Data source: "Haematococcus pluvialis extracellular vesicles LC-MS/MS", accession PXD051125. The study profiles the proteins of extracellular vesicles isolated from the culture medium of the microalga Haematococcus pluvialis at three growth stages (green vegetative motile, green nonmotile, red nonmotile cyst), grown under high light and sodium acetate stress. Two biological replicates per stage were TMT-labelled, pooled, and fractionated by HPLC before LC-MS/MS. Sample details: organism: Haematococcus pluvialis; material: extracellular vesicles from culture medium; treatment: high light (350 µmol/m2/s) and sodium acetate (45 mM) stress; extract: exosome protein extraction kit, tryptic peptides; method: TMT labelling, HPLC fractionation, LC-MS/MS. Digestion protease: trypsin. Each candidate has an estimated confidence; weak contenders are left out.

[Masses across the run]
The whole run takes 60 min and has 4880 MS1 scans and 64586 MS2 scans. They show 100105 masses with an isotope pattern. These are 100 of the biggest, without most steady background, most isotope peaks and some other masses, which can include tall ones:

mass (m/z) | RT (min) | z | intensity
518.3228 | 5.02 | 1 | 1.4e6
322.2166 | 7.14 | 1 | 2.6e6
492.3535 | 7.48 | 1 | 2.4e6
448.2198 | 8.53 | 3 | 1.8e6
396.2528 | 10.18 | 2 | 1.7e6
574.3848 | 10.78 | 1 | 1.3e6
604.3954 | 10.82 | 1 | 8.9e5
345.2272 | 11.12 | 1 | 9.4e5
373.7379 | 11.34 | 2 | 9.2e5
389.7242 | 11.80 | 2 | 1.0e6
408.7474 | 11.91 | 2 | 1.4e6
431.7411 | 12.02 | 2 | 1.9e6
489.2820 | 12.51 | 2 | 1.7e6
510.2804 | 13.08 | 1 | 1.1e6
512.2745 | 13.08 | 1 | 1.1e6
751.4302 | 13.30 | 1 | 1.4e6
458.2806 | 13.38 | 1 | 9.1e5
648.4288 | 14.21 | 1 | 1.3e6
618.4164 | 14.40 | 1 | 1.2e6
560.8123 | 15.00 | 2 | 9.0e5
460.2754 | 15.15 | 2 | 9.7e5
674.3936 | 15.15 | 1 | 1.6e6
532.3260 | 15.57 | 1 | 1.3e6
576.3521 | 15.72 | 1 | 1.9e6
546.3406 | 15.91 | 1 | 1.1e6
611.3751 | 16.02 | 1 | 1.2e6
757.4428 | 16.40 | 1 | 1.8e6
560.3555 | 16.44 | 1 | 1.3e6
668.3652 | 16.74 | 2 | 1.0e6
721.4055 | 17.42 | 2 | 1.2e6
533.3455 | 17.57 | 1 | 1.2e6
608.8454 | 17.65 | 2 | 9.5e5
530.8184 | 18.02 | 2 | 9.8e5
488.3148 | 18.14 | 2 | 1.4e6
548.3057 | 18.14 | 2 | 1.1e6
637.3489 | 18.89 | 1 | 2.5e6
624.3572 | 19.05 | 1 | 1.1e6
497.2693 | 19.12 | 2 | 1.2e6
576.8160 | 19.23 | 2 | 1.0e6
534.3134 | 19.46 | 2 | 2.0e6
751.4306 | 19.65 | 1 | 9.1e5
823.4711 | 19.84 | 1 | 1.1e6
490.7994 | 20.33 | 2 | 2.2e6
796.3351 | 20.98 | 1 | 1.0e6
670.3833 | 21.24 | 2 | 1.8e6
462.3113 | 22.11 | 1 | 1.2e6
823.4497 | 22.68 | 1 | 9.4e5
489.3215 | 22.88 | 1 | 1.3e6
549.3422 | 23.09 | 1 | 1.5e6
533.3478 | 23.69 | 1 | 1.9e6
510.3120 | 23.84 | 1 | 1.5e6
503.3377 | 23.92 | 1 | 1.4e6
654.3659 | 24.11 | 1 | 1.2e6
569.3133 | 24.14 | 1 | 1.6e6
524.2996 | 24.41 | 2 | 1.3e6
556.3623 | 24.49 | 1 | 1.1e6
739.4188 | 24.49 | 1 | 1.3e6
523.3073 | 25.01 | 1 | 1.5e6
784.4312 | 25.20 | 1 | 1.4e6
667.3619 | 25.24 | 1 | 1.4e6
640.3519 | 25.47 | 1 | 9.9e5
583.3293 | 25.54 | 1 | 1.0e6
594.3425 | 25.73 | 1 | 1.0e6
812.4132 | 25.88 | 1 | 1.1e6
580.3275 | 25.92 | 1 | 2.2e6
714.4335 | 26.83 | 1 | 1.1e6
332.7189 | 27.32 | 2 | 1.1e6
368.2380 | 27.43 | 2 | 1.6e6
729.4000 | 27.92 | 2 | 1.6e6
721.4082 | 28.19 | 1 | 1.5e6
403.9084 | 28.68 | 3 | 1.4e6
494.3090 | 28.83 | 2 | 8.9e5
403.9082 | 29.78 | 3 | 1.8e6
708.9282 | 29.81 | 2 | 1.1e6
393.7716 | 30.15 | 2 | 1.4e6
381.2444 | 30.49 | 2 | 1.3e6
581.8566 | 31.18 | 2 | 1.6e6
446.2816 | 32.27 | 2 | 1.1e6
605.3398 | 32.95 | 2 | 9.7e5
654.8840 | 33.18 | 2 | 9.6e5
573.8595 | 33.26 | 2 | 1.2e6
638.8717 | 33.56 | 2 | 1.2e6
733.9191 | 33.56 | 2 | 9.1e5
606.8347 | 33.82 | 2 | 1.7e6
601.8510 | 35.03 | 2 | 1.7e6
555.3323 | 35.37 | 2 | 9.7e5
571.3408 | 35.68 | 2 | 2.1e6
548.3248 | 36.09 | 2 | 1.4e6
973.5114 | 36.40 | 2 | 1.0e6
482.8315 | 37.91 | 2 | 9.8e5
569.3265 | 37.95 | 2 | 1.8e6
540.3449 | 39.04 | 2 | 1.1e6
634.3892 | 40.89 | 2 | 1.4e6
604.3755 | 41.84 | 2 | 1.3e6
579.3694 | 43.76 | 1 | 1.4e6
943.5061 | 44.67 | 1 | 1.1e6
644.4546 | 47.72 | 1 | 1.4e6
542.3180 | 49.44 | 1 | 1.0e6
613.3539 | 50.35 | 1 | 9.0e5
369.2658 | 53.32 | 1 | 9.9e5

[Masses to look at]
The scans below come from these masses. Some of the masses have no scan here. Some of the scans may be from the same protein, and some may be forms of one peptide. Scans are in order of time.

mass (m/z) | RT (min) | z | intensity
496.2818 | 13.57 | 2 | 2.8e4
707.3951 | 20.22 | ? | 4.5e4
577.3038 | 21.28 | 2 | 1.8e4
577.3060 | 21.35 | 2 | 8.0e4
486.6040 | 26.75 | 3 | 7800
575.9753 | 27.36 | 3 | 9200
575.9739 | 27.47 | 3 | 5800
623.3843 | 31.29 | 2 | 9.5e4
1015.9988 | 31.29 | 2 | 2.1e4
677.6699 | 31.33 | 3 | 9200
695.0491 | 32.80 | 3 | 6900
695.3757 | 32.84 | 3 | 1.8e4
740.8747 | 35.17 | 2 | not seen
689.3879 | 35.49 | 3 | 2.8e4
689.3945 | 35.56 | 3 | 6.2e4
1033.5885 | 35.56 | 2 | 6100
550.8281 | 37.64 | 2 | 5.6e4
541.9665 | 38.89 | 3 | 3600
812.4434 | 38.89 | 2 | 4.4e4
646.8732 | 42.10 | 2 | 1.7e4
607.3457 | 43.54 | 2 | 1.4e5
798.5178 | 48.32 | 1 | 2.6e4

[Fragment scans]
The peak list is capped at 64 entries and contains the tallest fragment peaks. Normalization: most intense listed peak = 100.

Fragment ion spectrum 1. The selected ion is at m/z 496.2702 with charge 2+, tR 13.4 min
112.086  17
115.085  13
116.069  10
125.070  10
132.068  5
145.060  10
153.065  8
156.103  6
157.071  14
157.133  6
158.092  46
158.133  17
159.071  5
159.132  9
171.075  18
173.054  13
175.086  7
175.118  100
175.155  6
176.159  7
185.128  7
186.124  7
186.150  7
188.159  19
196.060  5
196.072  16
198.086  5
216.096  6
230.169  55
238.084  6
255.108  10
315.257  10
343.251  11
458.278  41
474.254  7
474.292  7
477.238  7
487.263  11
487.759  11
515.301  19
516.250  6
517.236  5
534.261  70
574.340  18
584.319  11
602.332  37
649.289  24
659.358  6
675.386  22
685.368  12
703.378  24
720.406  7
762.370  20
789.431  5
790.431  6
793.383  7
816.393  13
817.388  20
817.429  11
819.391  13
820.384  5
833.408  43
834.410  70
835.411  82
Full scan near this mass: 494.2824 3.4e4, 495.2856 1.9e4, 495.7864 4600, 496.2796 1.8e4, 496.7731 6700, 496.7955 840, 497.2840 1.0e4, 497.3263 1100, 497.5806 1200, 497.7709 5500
Peak annotations: y(1) +R 175.118; y(4) +STN 477.238; y(5) +G 534.261; y(6) +D 649.289; b(1) +[+229.1629]-L 343.251; b(2) +D 458.278; b(3) +G 515.301; b(4) +S 602.332; b(5) +T 703.378; b(6) +N 817.429; y(1)-NH3 158.092; y(5)-H2O 516.250; y(5)-NH3 517.236; b(4)-H2O 584.319; b(5)-H2O 685.368; a(1) 315.257; a(4) 574.340; a(5) 675.386; a(6) 789.431; parent-H2O++ 487.263; parent-NH3++ 487.759; GS internal 145.060; DG internal 173.054; TN-H2O internal 198.086; TN internal 216.096; imm(R-NH3) 112.086; cleaved tag 230.169
Peptide: [+229.1629]-LDGSTNR - highly likely, 85%
Source protein: Uncharacterized protein (HaLaN_16027, A0A699ZJB7, Haematococcus lacustris)

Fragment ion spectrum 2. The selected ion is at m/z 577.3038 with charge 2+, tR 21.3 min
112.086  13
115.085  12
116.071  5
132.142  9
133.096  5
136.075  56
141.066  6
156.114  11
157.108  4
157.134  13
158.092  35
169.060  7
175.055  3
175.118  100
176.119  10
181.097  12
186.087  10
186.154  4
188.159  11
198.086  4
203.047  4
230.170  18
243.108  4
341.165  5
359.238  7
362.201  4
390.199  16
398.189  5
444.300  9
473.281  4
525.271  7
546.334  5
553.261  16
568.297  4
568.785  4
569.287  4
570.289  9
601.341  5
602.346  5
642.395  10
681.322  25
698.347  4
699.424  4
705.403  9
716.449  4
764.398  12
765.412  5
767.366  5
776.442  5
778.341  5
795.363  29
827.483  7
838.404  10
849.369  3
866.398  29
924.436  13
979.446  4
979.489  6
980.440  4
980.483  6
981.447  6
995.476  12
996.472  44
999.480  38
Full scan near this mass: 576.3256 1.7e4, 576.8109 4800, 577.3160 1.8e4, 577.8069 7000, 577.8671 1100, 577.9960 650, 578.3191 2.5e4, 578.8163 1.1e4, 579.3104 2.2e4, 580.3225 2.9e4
Peak annotations: y(1) +R 175.118; y(3) +AL 359.238; y(4) +N 473.281; y(5) +Q 601.341; y(6) +Y 764.398; b(1) +[+229.1629]-C[+57.0215] 390.199; b(2) +Y 553.261; b(3) +Q 681.322; b(4) +N 795.363; b(5) +A 866.398; b(6) +L 979.489; y(1)-H2O 157.108; y(1)-NH3 158.092; b(4)-NH3 778.341; b(5)-NH3 849.369; a(1) 362.201; a(2) 525.271; a(4) 767.366; a(5) 838.404; parent-H2O++ 568.297; parent-NH3++ 568.785; NA internal 186.087; QN internal 243.108; imm(R-NH3) 112.086; imm(Y) 136.075; cleaved tag 230.170; y(1) 13C 176.119; parent-NH3++ 13C 569.287
Peptide: [+229.1629]-C[+57.0215]YQNALR - almost certain, 99%
Source protein: TPR_REGION domain-containing protein (HaLaN_15631, A0A699ZIZ1, Haematococcus lacustris)

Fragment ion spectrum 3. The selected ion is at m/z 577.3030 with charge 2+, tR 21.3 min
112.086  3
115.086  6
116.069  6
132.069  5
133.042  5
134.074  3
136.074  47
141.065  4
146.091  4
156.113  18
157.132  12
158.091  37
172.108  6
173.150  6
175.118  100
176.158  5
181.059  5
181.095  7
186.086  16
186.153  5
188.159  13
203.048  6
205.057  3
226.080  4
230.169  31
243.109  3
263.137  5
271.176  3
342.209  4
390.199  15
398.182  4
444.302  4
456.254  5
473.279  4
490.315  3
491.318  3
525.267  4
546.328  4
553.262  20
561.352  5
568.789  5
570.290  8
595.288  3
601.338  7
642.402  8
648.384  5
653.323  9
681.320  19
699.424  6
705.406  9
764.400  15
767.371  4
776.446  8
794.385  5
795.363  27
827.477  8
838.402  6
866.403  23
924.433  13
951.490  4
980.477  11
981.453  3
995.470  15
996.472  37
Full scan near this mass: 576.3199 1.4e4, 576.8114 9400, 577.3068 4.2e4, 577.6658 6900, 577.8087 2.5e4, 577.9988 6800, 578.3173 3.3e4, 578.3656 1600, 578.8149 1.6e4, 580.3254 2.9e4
The same precursor as scan 2 and at about the same time. Shared peaks include that scan's b(2), b(3), b(4), b(5), y(1), y(4), y(5) and y(6).
Peak annotations: y(1) +R 175.118; y(4) +NAL 473.279; y(5) +Q 601.338; y(6) +Y 764.400; b(1) +[+229.1629]-C[+57.0215] 390.199; b(2) +Y 553.262; b(3) +Q 681.320; b(4) +N 795.363; b(5) +A 866.403; y(1)-NH3 158.091; y(2)-NH3 271.176; y(3)-NH3 342.209; y(4)-NH3 456.254; a(2) 525.267; a(3) 653.323; a(4) 767.371; a(5) 838.402; parent-NH3++ 568.789; NA internal 186.086; QN internal 243.109; imm(R-NH3) 112.086; imm(C(cam)) 133.042; imm(Y) 136.074; cleaved tag 230.169
Peptide: [+229.1629]-C[+57.0215]YQNALR - almost certain, 99%
Source protein: TPR_REGION domain-containing protein (HaLaN_15631, A0A699ZIZ1, Haematococcus lacustris)

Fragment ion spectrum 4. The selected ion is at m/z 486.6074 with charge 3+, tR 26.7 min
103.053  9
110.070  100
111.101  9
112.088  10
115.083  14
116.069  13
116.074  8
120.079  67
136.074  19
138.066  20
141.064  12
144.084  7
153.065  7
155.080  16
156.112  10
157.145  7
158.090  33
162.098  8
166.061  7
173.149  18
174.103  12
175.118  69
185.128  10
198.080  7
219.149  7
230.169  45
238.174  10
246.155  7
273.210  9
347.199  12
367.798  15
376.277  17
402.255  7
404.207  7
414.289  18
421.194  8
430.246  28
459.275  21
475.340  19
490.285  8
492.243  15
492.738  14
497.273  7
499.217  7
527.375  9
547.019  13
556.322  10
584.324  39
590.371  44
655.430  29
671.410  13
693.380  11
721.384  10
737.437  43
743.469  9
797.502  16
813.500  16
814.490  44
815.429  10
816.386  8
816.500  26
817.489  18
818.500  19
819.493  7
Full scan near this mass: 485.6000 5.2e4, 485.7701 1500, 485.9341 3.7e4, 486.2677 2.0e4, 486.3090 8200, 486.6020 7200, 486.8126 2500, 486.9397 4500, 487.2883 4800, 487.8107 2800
Peak annotations: y(1) +K[+229.1629] 376.277; y(2) +V 475.340; y(2)++ 238.174; y(3) +D 590.371; y(4) +F 737.437; b(2) +[+229.1629]-EA 430.246; b(4) +GP 584.324; b(5) +H 721.384; b(7)++ +FD 492.243; a(2) 402.255; a(3) 459.275; imm(H) 110.070; imm(F) 120.079; cleaved tag 230.169
Peptide: [+229.1629]-EAGPHFDVK[+229.1629] - almost certain, 98%
Source protein: CAP10 domain-containing protein (HaLaN_11444, A0A699Z0D1, Haematococcus lacustris)

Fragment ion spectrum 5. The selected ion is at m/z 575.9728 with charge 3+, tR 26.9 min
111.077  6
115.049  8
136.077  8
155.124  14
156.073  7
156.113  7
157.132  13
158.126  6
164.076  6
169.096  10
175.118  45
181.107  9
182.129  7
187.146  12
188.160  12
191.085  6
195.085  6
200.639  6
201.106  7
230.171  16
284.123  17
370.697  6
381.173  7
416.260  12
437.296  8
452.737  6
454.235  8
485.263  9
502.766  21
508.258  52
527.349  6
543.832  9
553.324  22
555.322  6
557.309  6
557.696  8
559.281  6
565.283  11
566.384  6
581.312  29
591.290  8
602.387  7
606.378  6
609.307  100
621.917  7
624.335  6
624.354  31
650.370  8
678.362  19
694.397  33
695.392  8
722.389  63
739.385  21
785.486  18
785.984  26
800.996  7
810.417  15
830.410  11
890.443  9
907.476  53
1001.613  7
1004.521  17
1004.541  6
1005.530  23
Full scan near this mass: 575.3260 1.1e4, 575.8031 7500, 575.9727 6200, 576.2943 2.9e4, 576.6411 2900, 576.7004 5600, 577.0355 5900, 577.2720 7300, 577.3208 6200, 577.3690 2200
Peak annotations: y(1) +R 175.118; y(3) +LQ 416.260; y(4) +H 553.324; y(5) +A 624.354; y(6) +D 739.385; y(7) +A 810.417; y(8) +P 907.476; y(8)++ 454.235; y(9) +P 1004.521; y(9)++ 502.766; b(2) +[+229.1629]-YD 508.258; b(3) +T 609.307; b(4) +L 722.389; y(8)-NH3 890.443; b(3)-H2O 591.290; a(3) 581.312; a(4) 694.397; PA internal 169.096; PAD internal 284.123; PPAD internal 381.173; imm(Y) 136.077
Peptide: [+229.1629]-YDTLPPADAHLQR - almost certain, 99%
Source protein: GED domain-containing protein (HaLaN_00573, A0A699Y9K2, Haematococcus lacustris)

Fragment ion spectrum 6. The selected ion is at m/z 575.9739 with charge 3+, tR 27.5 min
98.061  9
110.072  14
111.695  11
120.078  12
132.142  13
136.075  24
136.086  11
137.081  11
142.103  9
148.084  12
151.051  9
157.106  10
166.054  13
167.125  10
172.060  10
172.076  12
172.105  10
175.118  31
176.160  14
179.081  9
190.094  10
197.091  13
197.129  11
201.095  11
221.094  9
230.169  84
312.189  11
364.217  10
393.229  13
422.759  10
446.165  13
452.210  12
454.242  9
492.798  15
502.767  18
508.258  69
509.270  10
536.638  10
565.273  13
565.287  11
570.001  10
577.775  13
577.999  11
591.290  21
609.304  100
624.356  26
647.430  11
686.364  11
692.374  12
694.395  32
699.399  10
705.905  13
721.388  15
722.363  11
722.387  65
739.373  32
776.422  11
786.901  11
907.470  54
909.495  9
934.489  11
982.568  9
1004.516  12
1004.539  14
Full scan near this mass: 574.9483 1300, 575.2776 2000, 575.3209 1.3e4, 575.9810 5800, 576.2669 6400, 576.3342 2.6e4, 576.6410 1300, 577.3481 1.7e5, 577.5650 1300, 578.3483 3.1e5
The same precursor as scan 5. Recurring here: scan 5's b(4), y(1), y(5), y(6), y(8), y(8)++, y(9) and y(9)++.
Peak annotations: y(1) +R 175.118; y(5) 624.356; y(6) +D 739.373; y(8) +PA 907.470; y(8)++ 454.242; y(9) +P 1004.516; y(9)++ 502.767; b(1) +[+229.1629]-Y 393.229; b(2) +D 508.258; b(3) +T 609.304; b(4) +L 722.387; y(1)-H2O 157.106; y(6)-NH3 722.363; b(3)-H2O 591.290; a(4) 694.395; TLP internal 312.189; PPADA internal 452.210; imm(H) 110.072; imm(Y) 136.075; cleaved tag 230.169
Peptide: [+229.1629]-YDTLPPADAHLQR - almost certain, 99%
Source protein: GED domain-containing protein (HaLaN_00573, A0A699Y9K2, Haematococcus lacustris)

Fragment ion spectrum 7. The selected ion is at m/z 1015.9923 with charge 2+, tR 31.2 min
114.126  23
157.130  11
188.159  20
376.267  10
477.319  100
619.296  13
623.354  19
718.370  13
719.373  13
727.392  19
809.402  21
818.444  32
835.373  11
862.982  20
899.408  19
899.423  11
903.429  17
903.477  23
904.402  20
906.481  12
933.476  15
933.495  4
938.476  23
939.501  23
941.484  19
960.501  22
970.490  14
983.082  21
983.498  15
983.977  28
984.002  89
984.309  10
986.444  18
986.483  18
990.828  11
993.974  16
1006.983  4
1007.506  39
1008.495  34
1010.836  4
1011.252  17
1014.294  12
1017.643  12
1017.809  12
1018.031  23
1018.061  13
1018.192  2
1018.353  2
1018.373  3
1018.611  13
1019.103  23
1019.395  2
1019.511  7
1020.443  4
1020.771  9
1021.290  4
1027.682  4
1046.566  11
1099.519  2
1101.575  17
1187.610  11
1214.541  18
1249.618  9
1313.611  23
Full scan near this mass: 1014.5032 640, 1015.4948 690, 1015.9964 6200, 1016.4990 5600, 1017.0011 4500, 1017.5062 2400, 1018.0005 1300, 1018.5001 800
Peak annotations: y(1) +K[+229.1629] 376.267; y(2) +T 477.319; y(5) +M[+15.9949]C[+57.0215]D 899.423; y(6) +S 986.444; y(7) +L 1099.519; y(8) +D 1214.541; y(9) +V 1313.611; b(3) +[+229.1629]-TC[+57.0215]Q 619.296; b(4) +V 718.370; y(9)-CH4SO 1249.618; parent-H2O++ 1006.983
Peptide: [+229.1629]-TC[+57.0215]QVVDLSM[+15.9949]C[+57.0215]DTK[+229.1629] - highly likely, 90%
Source protein: Uncharacterized protein (HaLaN_03671, A0A699Z017, Haematococcus lacustris)

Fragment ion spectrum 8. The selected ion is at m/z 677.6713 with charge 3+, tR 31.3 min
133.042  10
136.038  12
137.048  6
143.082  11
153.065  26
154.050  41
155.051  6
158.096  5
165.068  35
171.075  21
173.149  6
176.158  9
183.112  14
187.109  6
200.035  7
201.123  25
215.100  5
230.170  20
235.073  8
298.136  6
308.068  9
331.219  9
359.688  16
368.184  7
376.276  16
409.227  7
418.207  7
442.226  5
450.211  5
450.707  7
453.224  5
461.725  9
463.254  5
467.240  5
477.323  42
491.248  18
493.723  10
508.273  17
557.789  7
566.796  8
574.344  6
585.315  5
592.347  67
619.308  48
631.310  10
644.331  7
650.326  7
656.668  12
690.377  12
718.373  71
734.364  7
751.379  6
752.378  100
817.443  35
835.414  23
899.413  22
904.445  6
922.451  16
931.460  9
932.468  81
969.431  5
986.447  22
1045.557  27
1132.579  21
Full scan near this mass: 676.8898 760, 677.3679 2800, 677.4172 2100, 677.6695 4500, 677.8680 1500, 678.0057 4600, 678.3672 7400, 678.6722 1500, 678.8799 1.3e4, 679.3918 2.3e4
The same neutral mass as scan 7, in a different charge state and at about the same time. The peaks in common include scan 7's b(3), b(4), y(1), y(2), y(5) and y(6).
Peak annotations: y(1) +K[+229.1629] 376.276; y(2) +T 477.323; y(3) +D 592.347; y(4) +C[+57.0215] 752.378; y(5) +M[+15.9949] 899.413; y(5)++ 450.211; y(6) +S 986.447; y(6)++ 493.723; b(1) +[+229.1629]-T 331.219; b(2) +C[+57.0215] 491.248; b(3) +Q 619.308; b(4) +V 718.373; b(5) +V 817.443; b(6) +D 932.468; b(7) +L 1045.557; b(8) +S 1132.579; y(3)-H2O 574.344; y(4)-H2O 734.364; y(4)-NH3++ 368.184; y(5)-CH4SO 835.414; y(6)-CH4SO 922.451; y(6)-NH3 969.431; y(6)-CH4SO++ 461.725; a(2) 463.254; a(4) 690.377; LS-H2O internal 183.112; VD-CO internal 187.109; LS internal 201.123; VD internal 215.100; SM[+15.9949] internal 235.073; QVVD internal 442.226; imm(C(cam)) 133.042; cleaved tag 230.170
Peptide: [+229.1629]-TC[+57.0215]QVVDLSM[+15.9949]C[+57.0215]DTK[+229.1629] - almost certain, 99%
Source protein: Uncharacterized protein (HaLaN_03671, A0A699Z017, Haematococcus lacustris)

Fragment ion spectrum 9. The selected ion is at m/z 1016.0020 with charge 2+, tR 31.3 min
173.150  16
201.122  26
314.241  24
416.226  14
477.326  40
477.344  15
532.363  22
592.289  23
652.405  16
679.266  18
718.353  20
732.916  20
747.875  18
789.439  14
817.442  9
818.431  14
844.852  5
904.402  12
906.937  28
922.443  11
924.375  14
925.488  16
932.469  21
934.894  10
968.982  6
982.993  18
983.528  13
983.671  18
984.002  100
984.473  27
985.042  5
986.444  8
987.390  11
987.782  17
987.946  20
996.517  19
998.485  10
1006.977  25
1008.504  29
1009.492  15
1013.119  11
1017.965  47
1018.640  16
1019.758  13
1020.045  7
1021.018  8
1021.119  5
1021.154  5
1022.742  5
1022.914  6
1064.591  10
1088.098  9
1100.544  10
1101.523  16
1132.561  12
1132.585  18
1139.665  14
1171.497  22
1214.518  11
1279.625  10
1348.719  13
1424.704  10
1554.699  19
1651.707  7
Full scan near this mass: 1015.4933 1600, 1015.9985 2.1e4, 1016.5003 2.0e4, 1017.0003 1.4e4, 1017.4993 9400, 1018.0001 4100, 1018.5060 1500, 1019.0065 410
The same neutral mass as scan 8, at another charge and at about the same time. Shared peaks include scan 8's b(5), b(6), b(8), y(2) and y(6).
Peak annotations: y(2) +TK[+229.1629] 477.326; y(6) 986.444; b(5) 817.442; b(6) +D 932.469; b(8) +LS 1132.585; b(9) +M[+15.9949] 1279.625; b(11) +C[+57.0215]D 1554.699; y(6)-CH4SO 922.443; parent-CH4SO++ 984.002; parent-H2O++ 1006.977
Peptide: [+229.1629]-TC[+57.0215]QVVDLSM[+15.9949]C[+57.0215]DTK[+229.1629] - highly likely, 90%
Source protein: Uncharacterized protein (HaLaN_03671, A0A699Z017, Haematococcus lacustris)

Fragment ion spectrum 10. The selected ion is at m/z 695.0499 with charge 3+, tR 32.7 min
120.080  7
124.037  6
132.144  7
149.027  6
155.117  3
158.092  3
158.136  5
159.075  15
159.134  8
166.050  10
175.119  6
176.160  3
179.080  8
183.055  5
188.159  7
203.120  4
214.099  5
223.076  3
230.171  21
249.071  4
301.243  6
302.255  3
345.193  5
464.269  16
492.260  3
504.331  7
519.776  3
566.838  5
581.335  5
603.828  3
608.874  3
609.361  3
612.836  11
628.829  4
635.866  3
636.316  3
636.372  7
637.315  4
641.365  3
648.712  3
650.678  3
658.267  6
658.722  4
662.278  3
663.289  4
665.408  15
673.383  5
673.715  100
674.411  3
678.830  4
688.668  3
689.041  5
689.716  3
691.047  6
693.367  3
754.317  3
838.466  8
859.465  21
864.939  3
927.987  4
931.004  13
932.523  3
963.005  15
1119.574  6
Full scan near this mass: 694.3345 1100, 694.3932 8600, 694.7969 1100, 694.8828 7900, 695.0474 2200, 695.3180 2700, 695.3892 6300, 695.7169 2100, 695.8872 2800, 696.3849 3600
Peak annotations: y(2) +QK[+229.1629] 504.331; y(5) +PEE 859.465; y(6)++ +K[+229.1629] 608.874; y(7)++ +L 665.408; b(1) +[+229.1629]-D 345.193; b(2) +F 492.260; b(4) +M[+15.9949]D 754.317; b(6)++ +LK[+229.1629] 612.836; b(6)-H2O++ 603.828; a(2) 464.269; parent-CH4SO+++ 673.715; parent-H2O+++ 689.041; imm(F) 120.080; cleaved tag 230.171
Peptide: [+229.1629]-DFM[+15.9949]DLK[+229.1629]PEEQK[+229.1629] - almost certain, 99%
Source protein: Cation_ATPase_N domain-containing protein (HaLaN_18113, A0A699ZPU6, Haematococcus lacustris)

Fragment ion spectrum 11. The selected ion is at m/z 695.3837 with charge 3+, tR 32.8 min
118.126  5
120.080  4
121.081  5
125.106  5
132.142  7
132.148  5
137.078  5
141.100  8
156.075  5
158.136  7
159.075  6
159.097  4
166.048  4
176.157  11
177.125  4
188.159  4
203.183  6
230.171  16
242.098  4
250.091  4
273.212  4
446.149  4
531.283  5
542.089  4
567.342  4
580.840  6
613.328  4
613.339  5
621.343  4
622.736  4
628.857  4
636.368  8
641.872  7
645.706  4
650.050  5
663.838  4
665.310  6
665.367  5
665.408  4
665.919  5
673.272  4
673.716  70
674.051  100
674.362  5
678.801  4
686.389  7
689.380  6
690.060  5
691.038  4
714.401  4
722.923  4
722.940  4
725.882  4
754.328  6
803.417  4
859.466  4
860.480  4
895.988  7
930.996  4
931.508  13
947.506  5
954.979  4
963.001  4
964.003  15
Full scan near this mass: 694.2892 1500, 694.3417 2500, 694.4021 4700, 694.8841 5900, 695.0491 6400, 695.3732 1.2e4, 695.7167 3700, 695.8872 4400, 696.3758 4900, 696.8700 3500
Peak annotations: no assignments
Peptide: not identified

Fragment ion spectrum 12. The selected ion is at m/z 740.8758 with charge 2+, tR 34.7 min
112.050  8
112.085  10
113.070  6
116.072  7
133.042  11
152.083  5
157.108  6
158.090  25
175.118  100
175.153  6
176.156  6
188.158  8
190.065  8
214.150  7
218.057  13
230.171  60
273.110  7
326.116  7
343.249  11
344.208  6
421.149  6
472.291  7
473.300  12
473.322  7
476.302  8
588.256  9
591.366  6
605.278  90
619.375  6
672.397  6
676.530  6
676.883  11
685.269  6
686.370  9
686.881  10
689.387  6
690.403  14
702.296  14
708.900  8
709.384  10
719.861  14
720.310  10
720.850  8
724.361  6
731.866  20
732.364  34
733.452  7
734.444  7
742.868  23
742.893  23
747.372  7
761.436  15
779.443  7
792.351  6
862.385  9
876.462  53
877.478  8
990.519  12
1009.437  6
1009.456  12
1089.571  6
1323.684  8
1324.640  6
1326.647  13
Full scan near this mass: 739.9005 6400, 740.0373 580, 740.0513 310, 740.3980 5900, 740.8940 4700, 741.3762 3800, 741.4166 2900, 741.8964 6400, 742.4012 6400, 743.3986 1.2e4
Peak annotations: y(1) +R 175.118; y(5) 605.278; y(6) +D 720.310; y(8) +AA 862.385; y(9) +F 1009.456; b(1) +[+229.1629]-L 343.249; b(2) +E 472.291; b(3) +F 619.375; b(4) +A 690.403; b(5) +A 761.436; b(6) +D 876.462; b(7) +N 990.519; b(8) +V 1089.571; y(1)-H2O 157.108; y(1)-NH3 158.090; y(5)-NH3 588.256; y(6)-H2O 702.296; b(4)-H2O 672.397; a(3) 591.366; parent-H2O++ 731.866; parent-NH3++ 732.364; GC[+57.0215]-CO internal 190.065; GC[+57.0215] internal 218.057; imm(R-NH3) 112.085; imm(C(cam)) 133.042; cleaved tag 230.171
Peptide: [+229.1629]-LEFAADNVGC[+57.0215]R - almost certain, 99%
Source protein: DUF3707 domain-containing protein (HaLaN_20940, A0A699ZME4, Haematococcus lacustris)

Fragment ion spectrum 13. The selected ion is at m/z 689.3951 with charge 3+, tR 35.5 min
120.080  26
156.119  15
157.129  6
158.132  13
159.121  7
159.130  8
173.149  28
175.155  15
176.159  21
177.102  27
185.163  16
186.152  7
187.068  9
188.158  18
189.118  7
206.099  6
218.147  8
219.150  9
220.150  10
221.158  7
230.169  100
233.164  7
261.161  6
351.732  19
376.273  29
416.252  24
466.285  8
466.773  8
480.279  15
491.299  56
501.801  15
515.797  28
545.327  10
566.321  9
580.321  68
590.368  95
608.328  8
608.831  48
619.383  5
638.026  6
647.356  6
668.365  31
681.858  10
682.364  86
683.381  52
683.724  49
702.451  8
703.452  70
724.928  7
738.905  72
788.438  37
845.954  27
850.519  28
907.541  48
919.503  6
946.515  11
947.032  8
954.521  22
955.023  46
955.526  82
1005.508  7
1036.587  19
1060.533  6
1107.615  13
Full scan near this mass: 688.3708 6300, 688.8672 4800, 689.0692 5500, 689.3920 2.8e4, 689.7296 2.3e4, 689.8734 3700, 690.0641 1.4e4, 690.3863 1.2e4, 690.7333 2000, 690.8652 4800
Peak annotations: y(1) +K[+229.1629] 376.273; y(2) +D 491.299; y(3) +V 590.368; y(4) +L 703.452; y(5) +F 850.519; y(6) +G 907.541; y(7) +E 1036.587; y(8) +A 1107.615; b(2) +[+229.1629]-K[+229.1629]D 702.451; b(2)++ 351.732; b(3)++ +E 416.252; b(4)++ +Q 480.279; b(5)++ +A 515.797; b(6)++ +E 580.321; b(7)++ +G 608.831; b(8)++ +F 682.364; b(9)++ +L 738.905; b(10)++ +V 788.438; b(11)++ +D 845.954; parent-H2O+++ 683.381; parent-NH3+++ 683.724; FL-CO internal 233.164; FL internal 261.161; imm(F) 120.080; cleaved tag 230.169
Peptide: [+229.1629]-K[+229.1629]DEQAEGFLVDK[+229.1629] - almost certain, 99%
Source protein: 6-phosphogluconate dehydrogenase, decarboxylating (HaLaN_11988, A0A699Z8Y9, Haematococcus lacustris)

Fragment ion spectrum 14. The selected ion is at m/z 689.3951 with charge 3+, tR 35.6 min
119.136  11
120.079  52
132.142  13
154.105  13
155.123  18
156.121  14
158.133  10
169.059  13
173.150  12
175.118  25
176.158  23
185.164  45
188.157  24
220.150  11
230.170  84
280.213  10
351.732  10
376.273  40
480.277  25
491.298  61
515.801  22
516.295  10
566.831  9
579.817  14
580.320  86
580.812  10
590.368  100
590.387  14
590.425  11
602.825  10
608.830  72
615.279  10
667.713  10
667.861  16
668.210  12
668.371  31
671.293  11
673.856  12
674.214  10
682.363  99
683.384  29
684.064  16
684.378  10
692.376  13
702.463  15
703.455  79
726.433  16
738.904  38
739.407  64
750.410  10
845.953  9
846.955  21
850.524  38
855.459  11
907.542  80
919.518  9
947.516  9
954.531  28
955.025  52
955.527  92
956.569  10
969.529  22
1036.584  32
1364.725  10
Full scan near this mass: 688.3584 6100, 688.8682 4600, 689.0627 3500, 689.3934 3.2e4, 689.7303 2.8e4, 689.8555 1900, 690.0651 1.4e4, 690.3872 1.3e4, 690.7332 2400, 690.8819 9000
Same precursor as scan 13 and at about the same time. Shared peaks include that scan's b(11)++, y(1), y(2), y(3), y(4), y(5), y(6) and y(7).
Peak annotations: y(1) +K[+229.1629] 376.273; y(2) +D 491.298; y(3) +V 590.368; y(4) +L 703.455; y(5) +F 850.524; y(6) +G 907.542; y(7) +E 1036.584; y(10) +EQA 1364.725; b(2) +[+229.1629]-K[+229.1629]D 702.463; b(2)++ 351.732; b(4)++ +EQ 480.277; b(5)++ +A 515.801; b(6)++ +E 580.320; b(7)++ +G 608.830; b(8)++ +F 682.363; b(9)++ +L 738.904; b(11)++ +VD 845.953; b(8)-NH3++ 673.856; parent-H2O+++ 683.384; imm(F) 120.079; cleaved tag 230.170; b(9)++ 13C 739.407
Peptide: [+229.1629]-K[+229.1629]DEQAEGFLVDK[+229.1629] - almost certain, 99%
Source protein: 6-phosphogluconate dehydrogenase, decarboxylating (HaLaN_11988, A0A699Z8Y9, Haematococcus lacustris)

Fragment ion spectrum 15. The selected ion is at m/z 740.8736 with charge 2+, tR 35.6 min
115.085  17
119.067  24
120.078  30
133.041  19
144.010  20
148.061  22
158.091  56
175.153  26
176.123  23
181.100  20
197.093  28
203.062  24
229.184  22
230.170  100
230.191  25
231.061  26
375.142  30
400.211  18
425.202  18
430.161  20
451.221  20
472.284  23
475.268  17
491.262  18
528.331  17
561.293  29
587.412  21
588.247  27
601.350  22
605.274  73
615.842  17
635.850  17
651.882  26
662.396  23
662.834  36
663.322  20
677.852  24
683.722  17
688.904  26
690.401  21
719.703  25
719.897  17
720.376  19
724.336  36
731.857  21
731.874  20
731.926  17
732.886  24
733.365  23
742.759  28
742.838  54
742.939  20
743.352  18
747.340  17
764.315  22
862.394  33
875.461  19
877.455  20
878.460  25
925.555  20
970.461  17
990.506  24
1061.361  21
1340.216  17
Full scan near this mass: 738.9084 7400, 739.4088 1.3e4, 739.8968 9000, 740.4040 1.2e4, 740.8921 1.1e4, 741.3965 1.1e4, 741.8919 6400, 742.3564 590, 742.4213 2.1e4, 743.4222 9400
The same precursor as scan 12. Shared peaks include scan 12's b(4), b(7), y(5) and y(8).
Peak annotations: y(5) 605.274; y(8) +AAD 862.394; b(4) 690.401; b(7) +ADN 990.506; y(1)-NH3 158.091; y(3)-NH3 375.142; y(5)-NH3 588.247; b(3)-H2O 601.350; parent-H2O++ 731.874; imm(C(cam)) 133.041; cleaved tag 230.170
Peptide: [+229.1629]-LEFAADNVGC[+57.0215]R - highly likely, 90%
Source protein: DUF3707 domain-containing protein (HaLaN_20940, A0A699ZME4, Haematococcus lacustris)

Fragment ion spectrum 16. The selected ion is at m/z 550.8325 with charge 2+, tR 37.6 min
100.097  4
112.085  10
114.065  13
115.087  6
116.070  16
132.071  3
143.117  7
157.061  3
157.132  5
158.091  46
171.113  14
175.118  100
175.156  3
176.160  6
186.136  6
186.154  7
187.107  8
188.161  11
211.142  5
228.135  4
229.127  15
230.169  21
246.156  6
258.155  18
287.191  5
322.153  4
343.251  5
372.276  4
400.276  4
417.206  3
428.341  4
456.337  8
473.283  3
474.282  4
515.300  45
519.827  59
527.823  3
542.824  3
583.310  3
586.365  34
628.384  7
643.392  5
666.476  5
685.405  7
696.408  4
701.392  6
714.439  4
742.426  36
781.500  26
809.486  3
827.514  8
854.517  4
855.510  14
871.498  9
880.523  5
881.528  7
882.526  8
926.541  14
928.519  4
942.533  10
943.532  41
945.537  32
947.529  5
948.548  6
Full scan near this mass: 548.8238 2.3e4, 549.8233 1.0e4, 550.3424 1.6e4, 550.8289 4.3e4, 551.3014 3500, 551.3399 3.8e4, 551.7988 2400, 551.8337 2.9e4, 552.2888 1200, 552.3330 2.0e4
Peak annotations: y(1) +R 175.118; y(2) +A 246.156; y(5) +GGL 473.283; y(6) +L 586.365; y(7) +D 701.392; b(1) +[+229.1629]-G 287.191; b(2) +I 400.276; b(3) +D 515.300; b(4) +L 628.384; b(5) +G 685.405; b(6) +G 742.426; b(7) +L 855.510; b(8) +A 926.541; y(1)-NH3 158.091; y(2)-NH3 229.127; a(2) 372.276; a(7) 827.514; LG-CO internal 143.117; LG internal 171.113; LGG internal 228.135; imm(R-NH3) 112.085; cleaved tag 230.169
Peptide: [+229.1629]-GIDLGGLAR - almost certain, 99%
Source protein: 6-phosphogluconate dehydrogenase, decarboxylating (HaLaN_11988, A0A699Z8Y9, Haematococcus lacustris)

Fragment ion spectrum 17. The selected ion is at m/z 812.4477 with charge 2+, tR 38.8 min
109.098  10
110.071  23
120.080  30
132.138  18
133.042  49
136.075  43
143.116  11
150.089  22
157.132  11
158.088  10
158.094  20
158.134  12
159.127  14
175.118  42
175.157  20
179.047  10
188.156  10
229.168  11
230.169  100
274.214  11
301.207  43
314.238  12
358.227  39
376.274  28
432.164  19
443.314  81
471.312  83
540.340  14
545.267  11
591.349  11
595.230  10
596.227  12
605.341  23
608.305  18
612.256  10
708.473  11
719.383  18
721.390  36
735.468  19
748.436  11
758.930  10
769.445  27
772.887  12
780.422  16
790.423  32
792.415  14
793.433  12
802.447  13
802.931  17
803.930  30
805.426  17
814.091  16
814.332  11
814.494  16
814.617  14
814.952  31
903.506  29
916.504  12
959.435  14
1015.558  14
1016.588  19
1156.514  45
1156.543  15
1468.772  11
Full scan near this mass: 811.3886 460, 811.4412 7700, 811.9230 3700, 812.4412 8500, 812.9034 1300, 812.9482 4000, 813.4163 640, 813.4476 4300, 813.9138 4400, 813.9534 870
Peak annotations: y(1) +K[+229.1629] 376.274; y(3) +ND 605.341; y(4) +N 719.383; y(5) +A 790.423; y(6) +I 903.506; y(7) +L 1016.588; b(1) +[+229.1629]-A 301.207; b(3) +C[+57.0215]F 608.305; b(4) +L 721.390; parent-NH3++ 803.930; imm(F) 120.080; imm(C(cam)) 133.042; cleaved tag 230.169
Peptide: [+229.1629]-AC[+57.0215]FLIANNDK[+229.1629] - almost certain, 99%
Source protein: Uncharacterized protein (HaLaN_03671, A0A699Z017, Haematococcus lacustris)

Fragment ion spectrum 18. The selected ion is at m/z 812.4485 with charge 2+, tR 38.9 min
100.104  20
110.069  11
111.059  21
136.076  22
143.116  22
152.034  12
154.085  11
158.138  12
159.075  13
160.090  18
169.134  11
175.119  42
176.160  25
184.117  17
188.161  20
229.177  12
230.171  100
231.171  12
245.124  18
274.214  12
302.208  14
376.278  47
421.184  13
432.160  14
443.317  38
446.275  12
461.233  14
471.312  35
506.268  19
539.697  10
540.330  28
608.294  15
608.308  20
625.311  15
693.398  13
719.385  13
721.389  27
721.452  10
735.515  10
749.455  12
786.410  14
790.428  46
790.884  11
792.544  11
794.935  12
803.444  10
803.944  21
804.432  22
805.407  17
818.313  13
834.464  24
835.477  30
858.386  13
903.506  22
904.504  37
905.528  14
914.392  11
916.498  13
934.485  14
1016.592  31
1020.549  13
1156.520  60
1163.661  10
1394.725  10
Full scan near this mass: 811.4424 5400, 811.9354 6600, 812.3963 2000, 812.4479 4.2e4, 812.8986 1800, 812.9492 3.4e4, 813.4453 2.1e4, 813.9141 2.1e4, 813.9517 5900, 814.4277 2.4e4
The same precursor as scan 17 and at about the same time. Shared peaks include that scan's b(3), b(4), y(1), y(4), y(5), y(6) and y(7).
Peak annotations: y(1) +K[+229.1629] 376.278; y(4) +NND 719.385; y(5) +A 790.428; y(6) +I 903.506; y(7) +L 1016.592; y(8) +F 1163.661; b(2) +[+229.1629]-AC[+57.0215] 461.233; b(3) +F 608.308; b(4) +L 721.389; b(5) +I 834.464; b(6) +A 905.528; a(4) 693.398; parent-H2O++ 803.444; parent-NH3++ 803.944; cleaved tag 230.171
Peptide: [+229.1629]-AC[+57.0215]FLIANNDK[+229.1629] - almost certain, 99%
Source protein: Uncharacterized protein (HaLaN_03671, A0A699Z017, Haematococcus lacustris)

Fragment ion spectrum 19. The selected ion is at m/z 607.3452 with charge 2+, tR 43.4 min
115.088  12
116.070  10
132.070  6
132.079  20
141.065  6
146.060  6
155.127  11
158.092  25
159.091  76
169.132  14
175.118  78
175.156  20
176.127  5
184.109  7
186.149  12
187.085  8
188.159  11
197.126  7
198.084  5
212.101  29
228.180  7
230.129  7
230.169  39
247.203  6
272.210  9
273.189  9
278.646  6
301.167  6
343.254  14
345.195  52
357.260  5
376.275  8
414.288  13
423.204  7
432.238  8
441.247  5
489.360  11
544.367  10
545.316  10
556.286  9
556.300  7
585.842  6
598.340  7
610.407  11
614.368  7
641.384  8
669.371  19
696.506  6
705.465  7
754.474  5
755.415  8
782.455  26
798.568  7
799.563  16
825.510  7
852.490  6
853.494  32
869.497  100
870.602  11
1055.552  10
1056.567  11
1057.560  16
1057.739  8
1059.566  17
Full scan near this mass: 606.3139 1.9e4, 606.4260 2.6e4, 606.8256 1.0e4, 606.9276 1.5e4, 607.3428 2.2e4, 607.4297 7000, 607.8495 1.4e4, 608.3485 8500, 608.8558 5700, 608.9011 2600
Peak annotations: y(1) +R 175.118; y(4) +LAW 545.316; y(7) +PNL 869.497; b(1) +[+229.1629]-D 345.195; b(3) +PN 556.286; b(4) +L 669.371; b(5) +L 782.455; b(6) +A 853.494; y(1)-NH3 158.092; y(6)-NH3 755.415; parent-H2O++ 598.340; PN internal 212.101; imm(W) 159.091; cleaved tag 230.169
Peptide: [+229.1629]-DPNLLAWR - almost certain, 98%
Source protein: DUF3707 domain-containing protein (HaLaN_20940, A0A699ZME4, Haematococcus lacustris)

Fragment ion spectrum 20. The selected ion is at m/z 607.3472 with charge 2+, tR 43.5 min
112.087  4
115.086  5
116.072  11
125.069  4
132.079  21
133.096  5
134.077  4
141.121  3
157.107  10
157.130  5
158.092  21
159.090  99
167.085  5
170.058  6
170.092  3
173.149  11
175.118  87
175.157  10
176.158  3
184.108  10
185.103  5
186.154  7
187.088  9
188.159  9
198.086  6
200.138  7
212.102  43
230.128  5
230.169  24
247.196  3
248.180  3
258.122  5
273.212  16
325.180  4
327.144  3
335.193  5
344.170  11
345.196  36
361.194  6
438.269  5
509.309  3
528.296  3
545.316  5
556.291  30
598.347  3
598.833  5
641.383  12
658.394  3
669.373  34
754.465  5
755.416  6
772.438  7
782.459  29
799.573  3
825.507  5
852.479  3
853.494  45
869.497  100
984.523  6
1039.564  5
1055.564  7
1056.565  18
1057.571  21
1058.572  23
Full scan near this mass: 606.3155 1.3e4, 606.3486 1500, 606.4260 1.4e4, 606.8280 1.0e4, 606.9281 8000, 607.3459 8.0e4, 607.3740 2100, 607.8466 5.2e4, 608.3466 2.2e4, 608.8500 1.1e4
Same precursor as scan 19 and at about the same time. Recurring here: that scan's b(1), b(3), b(4), b(5), b(6), y(1), y(4) and y(7).
Peak annotations: y(1) +R 175.118; y(2) +W 361.194; y(4) +LA 545.316; y(5) +L 658.394; y(6) +N 772.438; y(7) +P 869.497; b(1) +[+229.1629]-D 345.196; b(3) +PN 556.291; b(4) +L 669.373; b(5) +L 782.459; b(6) +A 853.494; b(7) +W 1039.564; y(1)-H2O 157.107; y(1)-NH3 158.092; y(2)-NH3 344.170; y(6)-NH3 755.416; y(7)-NH3 852.479; a(3) 528.296; a(4) 641.383; a(5) 754.465; parent-H2O++ 598.347; parent-NH3++ 598.833; PN-CO internal 184.108; PN internal 212.102; AW-CO internal 230.128; AW internal 258.122; PNLL internal 438.269; PNLLA internal 509.309; imm(R-NH3) 112.087; imm(W) 159.090; cleaved tag 230.169
Peptide: [+229.1629]-DPNLLAWR - almost certain, 99%
Source protein: DUF3707 domain-containing protein (HaLaN_20940, A0A699ZME4, Haematococcus lacustris)

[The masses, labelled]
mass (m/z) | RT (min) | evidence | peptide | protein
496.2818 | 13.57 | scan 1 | [+229.1629]-LDGSTNR | Uncharacterized protein (A0A699ZJB7)
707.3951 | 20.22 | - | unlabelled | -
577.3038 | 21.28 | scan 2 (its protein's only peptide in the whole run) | [+229.1629]-C[+57.0215]YQNALR | TPR_REGION domain-containing protein (A0A699ZIZ1) (rests on one peptide)
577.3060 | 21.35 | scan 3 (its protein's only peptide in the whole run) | [+229.1629]-C[+57.0215]YQNALR | TPR_REGION domain-containing protein (A0A699ZIZ1) (rests on one peptide)
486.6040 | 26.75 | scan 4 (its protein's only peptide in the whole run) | [+229.1629]-EAGPHFDVK[+229.1629] | CAP10 domain-containing protein (A0A699Z0D1) (rests on one peptide)
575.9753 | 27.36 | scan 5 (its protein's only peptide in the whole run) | [+229.1629]-YDTLPPADAHLQR | GED domain-containing protein (A0A699Y9K2) (rests on one peptide)
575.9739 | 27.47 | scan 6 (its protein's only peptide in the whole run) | [+229.1629]-YDTLPPADAHLQR | GED domain-containing protein (A0A699Y9K2) (rests on one peptide)
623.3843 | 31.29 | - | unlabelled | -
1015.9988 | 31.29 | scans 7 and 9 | [+229.1629]-TC[+57.0215]QVVDLSM[+15.9949]C[+57.0215]DTK[+229.1629] | Uncharacterized protein (A0A699Z017)
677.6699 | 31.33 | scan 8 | [+229.1629]-TC[+57.0215]QVVDLSM[+15.9949]C[+57.0215]DTK[+229.1629] | Uncharacterized protein (A0A699Z017)
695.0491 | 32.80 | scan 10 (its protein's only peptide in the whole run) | [+229.1629]-DFM[+15.9949]DLK[+229.1629]PEEQK[+229.1629] | Cation_ATPase_N domain-containing protein (A0A699ZPU6) (rests on one peptide)
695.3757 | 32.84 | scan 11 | unlabelled | -
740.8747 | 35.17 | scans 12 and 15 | [+229.1629]-LEFAADNVGC[+57.0215]R | DUF3707 domain-containing protein (A0A699ZME4)
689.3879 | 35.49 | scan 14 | [+229.1629]-K[+229.1629]DEQAEGFLVDK[+229.1629] | 6-phosphogluconate dehydrogenase, decarboxylating (A0A699Z8Y9)
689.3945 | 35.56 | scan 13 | [+229.1629]-K[+229.1629]DEQAEGFLVDK[+229.1629] | 6-phosphogluconate dehydrogenase, decarboxylating (A0A699Z8Y9)
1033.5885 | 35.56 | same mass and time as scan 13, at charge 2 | [+229.1629]-K[+229.1629]DEQAEGFLVDK[+229.1629] | 6-phosphogluconate dehydrogenase, decarboxylating (A0A699Z8Y9)
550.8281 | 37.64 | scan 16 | [+229.1629]-GIDLGGLAR | 6-phosphogluconate dehydrogenase, decarboxylating (A0A699Z8Y9)
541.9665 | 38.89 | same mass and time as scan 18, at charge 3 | [+229.1629]-AC[+57.0215]FLIANNDK[+229.1629] | Uncharacterized protein (A0A699Z017)
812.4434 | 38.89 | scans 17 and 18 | [+229.1629]-AC[+57.0215]FLIANNDK[+229.1629] | Uncharacterized protein (A0A699Z017)
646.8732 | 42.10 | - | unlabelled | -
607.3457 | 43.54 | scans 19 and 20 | [+229.1629]-DPNLLAWR | DUF3707 domain-containing protein (A0A699ZME4)
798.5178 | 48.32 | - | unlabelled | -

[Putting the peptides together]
- Scans 7, 8, 9, 17 and 18: 2 peptides of Uncharacterized protein (HaLaN_03671, A0A699Z017, Haematococcus lacustris). These scans cover residues 169-181 and 197-206 of its 336 residues.
- Scans 12, 15, 19 and 20: 2 peptides of DUF3707 domain-containing protein (HaLaN_20940, A0A699ZME4, Haematococcus lacustris). These scans cover residues 4-11 and 50-60 of its 145 residues.
- Scans 13, 14 and 16: 2 peptides of 6-phosphogluconate dehydrogenase, decarboxylating (HaLaN_11988, A0A699Z8Y9, Haematococcus lacustris). These scans cover residues 201-212 and 315-323 of its 326 residues.